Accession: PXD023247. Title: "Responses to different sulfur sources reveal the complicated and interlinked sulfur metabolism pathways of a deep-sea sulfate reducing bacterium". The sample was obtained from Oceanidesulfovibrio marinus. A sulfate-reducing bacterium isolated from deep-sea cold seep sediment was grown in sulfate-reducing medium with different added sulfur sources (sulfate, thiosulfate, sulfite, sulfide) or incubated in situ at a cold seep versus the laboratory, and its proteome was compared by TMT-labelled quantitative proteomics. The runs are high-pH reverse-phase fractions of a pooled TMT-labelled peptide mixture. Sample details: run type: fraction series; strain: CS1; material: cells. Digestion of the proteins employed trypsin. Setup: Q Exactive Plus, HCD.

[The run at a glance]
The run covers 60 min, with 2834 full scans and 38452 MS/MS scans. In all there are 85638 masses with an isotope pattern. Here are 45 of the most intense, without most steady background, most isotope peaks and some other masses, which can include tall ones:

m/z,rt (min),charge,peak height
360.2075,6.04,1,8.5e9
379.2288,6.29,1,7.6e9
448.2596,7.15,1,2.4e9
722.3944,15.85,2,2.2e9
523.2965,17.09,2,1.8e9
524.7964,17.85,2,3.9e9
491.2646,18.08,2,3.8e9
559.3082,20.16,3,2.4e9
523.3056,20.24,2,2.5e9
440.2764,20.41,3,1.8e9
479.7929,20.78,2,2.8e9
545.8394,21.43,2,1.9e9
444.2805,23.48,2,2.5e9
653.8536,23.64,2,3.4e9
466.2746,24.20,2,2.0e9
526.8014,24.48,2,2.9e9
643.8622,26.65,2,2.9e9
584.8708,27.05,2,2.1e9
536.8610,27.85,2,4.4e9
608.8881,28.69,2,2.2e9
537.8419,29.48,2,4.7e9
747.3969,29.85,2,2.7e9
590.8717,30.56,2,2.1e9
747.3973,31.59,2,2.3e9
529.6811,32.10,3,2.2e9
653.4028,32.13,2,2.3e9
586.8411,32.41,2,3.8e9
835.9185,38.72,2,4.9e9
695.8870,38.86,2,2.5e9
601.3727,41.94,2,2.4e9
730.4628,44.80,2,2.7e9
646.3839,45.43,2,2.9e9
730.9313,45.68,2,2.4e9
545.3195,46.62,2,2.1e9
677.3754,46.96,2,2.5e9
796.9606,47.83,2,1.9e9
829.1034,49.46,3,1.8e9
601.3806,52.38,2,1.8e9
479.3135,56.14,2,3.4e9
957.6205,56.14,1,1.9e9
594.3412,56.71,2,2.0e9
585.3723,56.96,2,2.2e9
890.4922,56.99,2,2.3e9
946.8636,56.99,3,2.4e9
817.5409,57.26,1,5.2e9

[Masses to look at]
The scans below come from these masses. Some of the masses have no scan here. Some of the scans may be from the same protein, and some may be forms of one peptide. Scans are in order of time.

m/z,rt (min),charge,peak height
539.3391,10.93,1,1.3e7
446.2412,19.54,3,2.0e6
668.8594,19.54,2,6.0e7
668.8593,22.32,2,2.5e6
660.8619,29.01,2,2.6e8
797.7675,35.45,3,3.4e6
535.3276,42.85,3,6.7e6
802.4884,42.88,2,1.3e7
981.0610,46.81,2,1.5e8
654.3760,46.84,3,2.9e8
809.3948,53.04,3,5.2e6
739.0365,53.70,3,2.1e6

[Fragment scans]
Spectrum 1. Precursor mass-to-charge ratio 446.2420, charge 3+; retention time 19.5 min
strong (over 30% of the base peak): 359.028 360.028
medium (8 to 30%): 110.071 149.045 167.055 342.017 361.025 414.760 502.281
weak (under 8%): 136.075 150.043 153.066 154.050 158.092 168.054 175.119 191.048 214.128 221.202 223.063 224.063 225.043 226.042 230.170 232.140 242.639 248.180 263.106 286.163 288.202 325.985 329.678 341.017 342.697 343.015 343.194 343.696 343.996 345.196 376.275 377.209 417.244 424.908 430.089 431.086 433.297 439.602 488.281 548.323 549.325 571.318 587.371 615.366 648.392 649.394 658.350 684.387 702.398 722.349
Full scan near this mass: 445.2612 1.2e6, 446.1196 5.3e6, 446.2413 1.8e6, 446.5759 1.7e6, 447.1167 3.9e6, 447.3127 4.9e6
Possible peptides:
1. (tmt)-NTGLSM(ox)AEIR: 90%
From: Carbohydrate kinase family protein (DQK91_09390, A0A6P1ZHZ5)
Explained peaks: 158.092 = y1-NH3, 175.119 = y1, 230.170 = whole tag, 288.202 = y2, 417.244 = y3, 424.908 = precursor-CH4SO 3+, 488.281 = y4, 502.281 = b3, 571.318 = y5-CH4SO, 587.371 = a4, 615.366 = b4, 658.350 = y6-CH4SO, 684.387 = b5-H2O, 702.398 = b5, 722.349 = y6

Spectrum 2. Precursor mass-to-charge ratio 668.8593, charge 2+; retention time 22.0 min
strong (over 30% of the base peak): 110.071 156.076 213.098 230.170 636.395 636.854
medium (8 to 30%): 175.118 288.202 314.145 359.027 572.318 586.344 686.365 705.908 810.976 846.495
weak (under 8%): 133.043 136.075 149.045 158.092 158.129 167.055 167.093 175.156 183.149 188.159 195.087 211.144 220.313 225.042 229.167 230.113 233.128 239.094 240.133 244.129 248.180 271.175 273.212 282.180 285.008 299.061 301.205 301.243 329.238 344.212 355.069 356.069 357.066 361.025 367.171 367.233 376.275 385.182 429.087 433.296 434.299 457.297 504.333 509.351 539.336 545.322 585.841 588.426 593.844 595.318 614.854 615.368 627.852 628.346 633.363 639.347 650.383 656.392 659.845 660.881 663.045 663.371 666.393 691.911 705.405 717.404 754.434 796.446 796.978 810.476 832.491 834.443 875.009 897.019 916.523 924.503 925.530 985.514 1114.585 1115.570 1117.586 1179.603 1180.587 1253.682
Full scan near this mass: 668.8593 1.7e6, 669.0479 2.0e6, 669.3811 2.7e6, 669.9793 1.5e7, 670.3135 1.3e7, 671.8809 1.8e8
Same neutral mass as scan 1, in a different charge state, but 3 min later. Recurring here: that scan's b4, y1 and y2.
Possible peptides:
1. (tmt)-NTGLSM(ox)AEIR: 90%
From: Carbohydrate kinase family protein (DQK91_09390, A0A6P1ZHZ5)
Explained peaks: 158.092 = y1-NH3, 175.118 = y1, 230.170 = whole tag, 271.175 = y2-NH3, 288.202 = y2, 344.212 = b1, 615.368 = b4, 659.845 = precursor-H2O 2+, 985.514 = b8-CH4SO

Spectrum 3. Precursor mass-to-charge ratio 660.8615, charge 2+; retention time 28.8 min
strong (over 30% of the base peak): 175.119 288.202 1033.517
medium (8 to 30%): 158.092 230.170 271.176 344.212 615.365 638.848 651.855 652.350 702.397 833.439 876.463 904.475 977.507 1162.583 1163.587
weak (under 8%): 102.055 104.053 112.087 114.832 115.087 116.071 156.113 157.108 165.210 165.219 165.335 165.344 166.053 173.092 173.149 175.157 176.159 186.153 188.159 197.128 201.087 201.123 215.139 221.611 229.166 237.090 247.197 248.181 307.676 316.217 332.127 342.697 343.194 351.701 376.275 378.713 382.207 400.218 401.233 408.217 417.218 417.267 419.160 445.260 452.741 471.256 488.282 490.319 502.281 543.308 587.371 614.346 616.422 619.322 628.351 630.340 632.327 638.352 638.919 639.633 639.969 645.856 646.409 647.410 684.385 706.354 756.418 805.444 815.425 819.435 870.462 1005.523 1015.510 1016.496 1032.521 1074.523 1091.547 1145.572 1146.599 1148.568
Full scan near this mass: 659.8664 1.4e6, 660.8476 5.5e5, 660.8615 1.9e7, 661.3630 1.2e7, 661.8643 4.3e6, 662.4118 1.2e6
Compared with scan 2, this peptide measures about 16.00 Da lighter. Shared peaks include that scan's b1, b4, y1 and y2.
Possible peptides:
1. (tmt)-NTGLSMAEIR: 99%
From: Carbohydrate kinase family protein (DQK91_09390, A0A6P1ZHZ5)
Explained peaks: 102.055 = imm E, 104.053 = imm M, 112.087 = imm R-NH3, 157.108 = y1-H2O, 158.092 = y1-NH3, 173.092 = int AE-CO, 175.119 = y1, 201.087 = int AE, 201.123 = int LS, 230.170 = whole tag, 271.176 = y2-NH3, 288.202 = y2, 316.217 = a1, 332.127 = int MAE, 344.212 = b1, 400.218 = y3-NH3, 417.267 = a2, 419.160 = int SMAE, 445.260 = b2, 471.256 = y4-NH3, 488.282 = y4, 502.281 = b3, 587.371 = a4, 615.365 = b4, 619.322 = y5, 651.855 = precursor-H2O 2+, 652.350 = precursor-NH3 2+, 684.385 = b5-H2O, 702.397 = b5, 706.354 = y6, 805.444 = a6, 815.425 = b6-H2O, 819.435 = y7, 833.439 = b6, 876.463 = y8, 904.475 = b7, 977.507 = y9, 1005.523 = a8, 1015.510 = b8-H2O, 1016.496 = b8-NH3, 1033.517 = b8, 1146.599 = b9

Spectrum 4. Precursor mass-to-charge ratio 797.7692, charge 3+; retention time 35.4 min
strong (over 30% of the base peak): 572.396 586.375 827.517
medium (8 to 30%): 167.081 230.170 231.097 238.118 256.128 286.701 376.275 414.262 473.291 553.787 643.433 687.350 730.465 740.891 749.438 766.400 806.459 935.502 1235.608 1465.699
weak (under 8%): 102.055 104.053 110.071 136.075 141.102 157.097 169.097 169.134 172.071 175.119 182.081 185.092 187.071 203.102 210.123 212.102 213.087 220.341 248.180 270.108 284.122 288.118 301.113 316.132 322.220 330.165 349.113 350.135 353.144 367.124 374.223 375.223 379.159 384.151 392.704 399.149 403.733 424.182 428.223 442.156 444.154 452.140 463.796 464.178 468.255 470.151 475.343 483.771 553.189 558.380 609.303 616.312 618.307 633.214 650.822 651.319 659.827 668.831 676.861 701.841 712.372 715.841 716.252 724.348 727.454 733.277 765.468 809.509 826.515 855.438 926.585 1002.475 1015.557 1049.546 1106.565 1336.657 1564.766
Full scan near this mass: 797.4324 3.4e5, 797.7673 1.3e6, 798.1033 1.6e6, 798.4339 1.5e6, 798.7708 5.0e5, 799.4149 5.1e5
Possible peptides:
1. (tmt)-GSVIYGENGETEVPSAPVK(tmt): 99%
From: Carbohydrate kinase family protein (DQK91_09390, A0A6P1ZHZ5)
Explained peaks: 102.055 = imm E, 136.075 = imm Y, 141.102 = int AP-CO, 157.097 = int PS-CO, 167.081 = int PS-H2O, 169.097 = int AP, 172.071 = int NG, 185.092 = int PS, 187.071 = int GE, 203.102 = int ET-CO, 213.087 = int ET-H2O, 230.170 = whole tag, 231.097 = int ET, 238.118 = int PSA-H2O, 256.128 = int PSA, 270.108 = int GET-H2O, 286.701 = y3 2+, 288.118 = int GET, 301.113 = int GEN, 322.220 = y4 2+, 330.165 = int TEV, 350.135 = int YGE, 374.223 = b2, 376.275 = y1, 414.262 = y6 2+, 463.796 = y7 2+, 464.178 = int YGEN, 473.291 = b3, 475.343 = y2, 558.380 = a4, 572.396 = y3, 586.375 = b4, 643.433 = y4, 730.465 = y5, 749.438 = b5, 806.459 = b6, 809.509 = y6-H2O, 827.517 = y6, 926.585 = y7, 935.502 = b7, 1049.546 = b8, 1106.565 = b9, 1235.608 = b10, 1336.657 = b11, 1465.699 = b12, 1564.766 = b13

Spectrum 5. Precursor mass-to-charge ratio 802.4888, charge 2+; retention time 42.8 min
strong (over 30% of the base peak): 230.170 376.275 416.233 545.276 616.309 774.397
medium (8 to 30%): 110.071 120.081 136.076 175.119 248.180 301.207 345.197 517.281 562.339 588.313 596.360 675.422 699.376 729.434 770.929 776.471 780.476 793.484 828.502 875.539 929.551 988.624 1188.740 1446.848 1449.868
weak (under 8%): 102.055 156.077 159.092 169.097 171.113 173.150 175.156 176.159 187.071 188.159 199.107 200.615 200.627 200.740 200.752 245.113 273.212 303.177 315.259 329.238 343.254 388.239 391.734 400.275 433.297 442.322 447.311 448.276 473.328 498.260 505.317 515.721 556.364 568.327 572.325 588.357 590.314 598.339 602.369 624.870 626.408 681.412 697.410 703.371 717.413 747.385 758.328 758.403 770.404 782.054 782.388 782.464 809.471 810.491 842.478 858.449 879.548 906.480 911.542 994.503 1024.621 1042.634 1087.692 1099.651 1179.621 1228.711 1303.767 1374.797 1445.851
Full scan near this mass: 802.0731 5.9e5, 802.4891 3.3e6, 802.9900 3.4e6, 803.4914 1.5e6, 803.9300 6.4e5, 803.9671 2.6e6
Possible peptides:
1. (tmt)-ADTVIVTLGEK(tmt): 99%
From: Carbohydrate kinase family protein (DQK91_09390, A0A6P1ZHZ5)
Explained peaks: 102.055 = imm E, 230.170 = whole tag, 273.212 = a1, 301.207 = b1, 376.275 = y1, 388.239 = a2, 416.233 = b2, 505.317 = y2, 517.281 = b3, 562.339 = y3, 598.339 = b4-H2O, 675.422 = y4, 729.434 = b5, 776.471 = y5, 793.484 = precursor-H2O 2+, 810.491 = b6-H2O, 828.502 = b6, 875.539 = y6, 911.542 = b7-H2O, 929.551 = b7, 988.624 = y7, 1024.621 = b8-H2O, 1042.634 = b8, 1087.692 = y8, 1099.651 = b9, 1188.740 = y9, 1303.767 = y10

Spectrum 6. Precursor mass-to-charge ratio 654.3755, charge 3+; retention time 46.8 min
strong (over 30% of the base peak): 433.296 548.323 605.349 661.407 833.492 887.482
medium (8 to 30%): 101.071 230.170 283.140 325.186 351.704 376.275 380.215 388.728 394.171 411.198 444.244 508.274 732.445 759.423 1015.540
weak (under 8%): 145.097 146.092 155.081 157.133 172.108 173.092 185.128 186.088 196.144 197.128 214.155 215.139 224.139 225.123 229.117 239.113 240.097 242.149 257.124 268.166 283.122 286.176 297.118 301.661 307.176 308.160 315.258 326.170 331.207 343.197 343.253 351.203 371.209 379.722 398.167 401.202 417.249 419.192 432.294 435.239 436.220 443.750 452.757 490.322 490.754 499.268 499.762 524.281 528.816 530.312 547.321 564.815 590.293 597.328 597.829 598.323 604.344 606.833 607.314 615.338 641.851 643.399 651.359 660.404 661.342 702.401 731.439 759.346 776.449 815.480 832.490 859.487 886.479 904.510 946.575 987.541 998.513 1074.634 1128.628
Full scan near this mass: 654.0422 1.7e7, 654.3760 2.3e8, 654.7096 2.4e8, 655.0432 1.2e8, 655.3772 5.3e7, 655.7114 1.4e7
Possible peptides:
1. (tmt)-IFDPGQQITAIDGK(tmt): 99%
From: Carbohydrate kinase family protein (DQK91_09390, A0A6P1ZHZ5)
Explained peaks: 101.071 = imm Q, 145.097 = int TA-CO, 155.081 = int PG, 157.133 = int AI-CO, 173.092 = int TA, 185.128 = int AI, 186.088 = int GQ, 197.128 = int IT-H2O, 214.155 = int QI-CO, 215.139 = int IT, 229.117 = int ID, 230.170 = whole tag, 242.149 = int QI, 257.124 = int QQ, 268.166 = int ITA-H2O, 283.140 = int PGQ, 286.176 = int ITA, 315.258 = a1, 325.186 = int QIT-H2O, 331.207 = y4 2+, 343.197 = int QIT, 343.253 = b1, 376.275 = y1, 398.167 = int DPGQ, 401.202 = int TAID, 411.198 = int PGQQ, 417.249 = y6 2+, 433.296 = y2, 490.322 = b2, 524.281 = int PGQQI, 528.816 = y8-H2O 2+, 530.312 = y3-H2O, 548.323 = y3, 605.349 = b3, 643.399 = y4-H2O, 661.407 = y4, 702.401 = b4, 732.445 = y5, 759.423 = b5, 815.480 = y6-H2O, 833.492 = y6, 859.487 = a6, 887.482 = b6, 946.575 = y7, 987.541 = a7, 998.513 = b7-NH3, 1015.540 = b7, 1074.634 = y8, 1128.628 = b8

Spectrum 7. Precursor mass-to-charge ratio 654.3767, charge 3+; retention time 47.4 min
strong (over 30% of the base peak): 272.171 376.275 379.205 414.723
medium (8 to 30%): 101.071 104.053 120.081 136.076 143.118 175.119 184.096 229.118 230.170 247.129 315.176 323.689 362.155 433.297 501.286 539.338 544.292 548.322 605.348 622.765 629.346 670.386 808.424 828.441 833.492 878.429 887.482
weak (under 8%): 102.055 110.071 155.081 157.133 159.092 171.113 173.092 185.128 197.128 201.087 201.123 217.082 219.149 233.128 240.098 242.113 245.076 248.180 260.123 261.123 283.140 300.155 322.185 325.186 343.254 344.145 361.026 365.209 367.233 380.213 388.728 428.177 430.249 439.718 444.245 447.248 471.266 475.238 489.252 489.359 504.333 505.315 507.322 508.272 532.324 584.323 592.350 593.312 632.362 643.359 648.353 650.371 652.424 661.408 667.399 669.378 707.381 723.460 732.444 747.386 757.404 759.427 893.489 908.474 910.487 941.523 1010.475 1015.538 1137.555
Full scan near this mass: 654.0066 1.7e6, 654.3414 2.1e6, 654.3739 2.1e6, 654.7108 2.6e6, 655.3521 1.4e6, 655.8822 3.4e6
Same precursor as scan 6. Shared peaks include scan 6's b6, b7, y1, y2, y3, y4, y5 and y6.
Possible peptides:
1. (tmt)-IFDPGQQITAIDGK(tmt): 99%
From: Carbohydrate kinase family protein (DQK91_09390, A0A6P1ZHZ5)
Explained peaks: 101.071 = imm Q, 120.081 = imm F, 230.170 = whole tag, 343.254 = b1, 376.275 = y1, 433.297 = y2, 548.322 = y3, 605.348 = b3, 661.408 = y4, 732.444 = y5, 759.427 = b5, 833.492 = y6, 887.482 = b6, 1015.538 = b7

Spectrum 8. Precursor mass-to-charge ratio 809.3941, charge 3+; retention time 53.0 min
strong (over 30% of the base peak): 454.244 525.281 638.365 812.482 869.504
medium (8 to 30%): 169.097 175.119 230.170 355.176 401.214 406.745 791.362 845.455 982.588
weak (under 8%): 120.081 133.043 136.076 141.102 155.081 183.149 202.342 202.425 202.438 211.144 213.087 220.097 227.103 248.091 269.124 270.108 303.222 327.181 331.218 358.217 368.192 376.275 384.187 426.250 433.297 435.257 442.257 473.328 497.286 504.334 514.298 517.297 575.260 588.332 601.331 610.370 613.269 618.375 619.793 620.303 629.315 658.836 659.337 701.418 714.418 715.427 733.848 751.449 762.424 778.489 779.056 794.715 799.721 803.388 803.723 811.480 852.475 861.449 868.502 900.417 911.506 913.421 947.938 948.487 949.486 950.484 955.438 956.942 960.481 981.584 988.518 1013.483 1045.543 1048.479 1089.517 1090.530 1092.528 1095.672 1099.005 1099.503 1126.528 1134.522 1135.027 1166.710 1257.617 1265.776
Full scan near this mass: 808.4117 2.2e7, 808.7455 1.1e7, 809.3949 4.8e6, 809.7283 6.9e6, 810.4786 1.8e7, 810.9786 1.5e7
Possible peptides:
1. (tmt)-TWAIC(cam)SPGNVEDMLSLPER plus a sodium ion in place of a proton (+21.982 Da), site not determined: 40%
2. other: 60%
From: Carbohydrate kinase family protein (DQK91_09390, A0A6P1ZHZ5), if the peptide is right
Explained peaks: 133.043 = imm C(cam), 175.119 = y1, 230.170 = whole tag, 303.222 = a1, 331.218 = b1, 384.187 = y3-NH3, 401.214 = y3, 514.298 = y4, 517.297 = b2, 588.332 = b3, 601.331 = y5, 701.418 = b4, 714.418 = y6, 803.388 = precursor-H2O 3+, 803.723 = precursor-NH3 3+, 845.455 = y7, 861.449 = b5, 948.487 = b6, 955.438 = y17 2+, 960.481 = y8, 1048.479 = y18 2+

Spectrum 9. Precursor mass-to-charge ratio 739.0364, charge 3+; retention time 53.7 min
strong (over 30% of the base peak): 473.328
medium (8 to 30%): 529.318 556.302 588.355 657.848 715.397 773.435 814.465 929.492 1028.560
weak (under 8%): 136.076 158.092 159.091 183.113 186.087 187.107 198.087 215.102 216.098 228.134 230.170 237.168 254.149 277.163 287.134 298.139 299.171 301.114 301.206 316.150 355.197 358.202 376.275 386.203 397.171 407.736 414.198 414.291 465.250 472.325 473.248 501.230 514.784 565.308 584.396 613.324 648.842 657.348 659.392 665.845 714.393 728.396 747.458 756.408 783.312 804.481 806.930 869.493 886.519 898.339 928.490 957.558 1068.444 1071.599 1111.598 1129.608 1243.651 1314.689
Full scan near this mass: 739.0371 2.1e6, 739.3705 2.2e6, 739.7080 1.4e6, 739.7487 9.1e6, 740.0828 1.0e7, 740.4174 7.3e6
Possible peptides:
1. (tmt)-AGLIYGLTEGLDMETSC(cam)R: 90%
From: Carbohydrate kinase family protein (DQK91_09390, A0A6P1ZHZ5)
Explained peaks: 136.076 = imm Y, 158.092 = y1-NH3, 230.170 = whole tag, 301.206 = b1, 584.396 = b4, 747.458 = b5, 783.312 = y6, 804.481 = b6, 898.339 = y7, 1068.444 = y9

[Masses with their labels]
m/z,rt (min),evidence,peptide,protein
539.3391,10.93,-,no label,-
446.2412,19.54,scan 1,(tmt)-NTGLSM(ox)AEIR,Carbohydrate kinase family protein (A0A6P1ZHZ5)
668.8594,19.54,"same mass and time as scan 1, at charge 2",(tmt)-NTGLSM(ox)AEIR,Carbohydrate kinase family protein (A0A6P1ZHZ5)
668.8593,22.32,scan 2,(tmt)-NTGLSM(ox)AEIR,Carbohydrate kinase family protein (A0A6P1ZHZ5)
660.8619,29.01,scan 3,(tmt)-NTGLSMAEIR,Carbohydrate kinase family protein (A0A6P1ZHZ5)
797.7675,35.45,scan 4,(tmt)-GSVIYGENGETEVPSAPVK(tmt),Carbohydrate kinase family protein (A0A6P1ZHZ5)
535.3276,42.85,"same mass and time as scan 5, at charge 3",(tmt)-ADTVIVTLGEK(tmt),Carbohydrate kinase family protein (A0A6P1ZHZ5)
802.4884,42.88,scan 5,(tmt)-ADTVIVTLGEK(tmt),Carbohydrate kinase family protein (A0A6P1ZHZ5)
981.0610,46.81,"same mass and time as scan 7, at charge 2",(tmt)-IFDPGQQITAIDGK(tmt),Carbohydrate kinase family protein (A0A6P1ZHZ5)
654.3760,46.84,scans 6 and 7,(tmt)-IFDPGQQITAIDGK(tmt),Carbohydrate kinase family protein (A0A6P1ZHZ5)
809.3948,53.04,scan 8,(tmt)-TWAIC(cam)SPGNVEDMLSLPER with a sodium ion in place of a proton (+21.982 Da) (unlocalised) (only a guess),"Carbohydrate kinase family protein (A0A6P1ZHZ5), if the peptide is right"
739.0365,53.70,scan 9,(tmt)-AGLIYGLTEGLDMETSC(cam)R,Carbohydrate kinase family protein (A0A6P1ZHZ5)

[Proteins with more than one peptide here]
- Scans 1, 2, 3, 4, 5, 6, 7 and 9: 5 peptides of Carbohydrate kinase family protein (DQK91_09390, A0A6P1ZHZ5). These scans cover residues 164-177, 202-211, 214-243 and 257-274 of its 311 residues. Scan 8 may belong here too.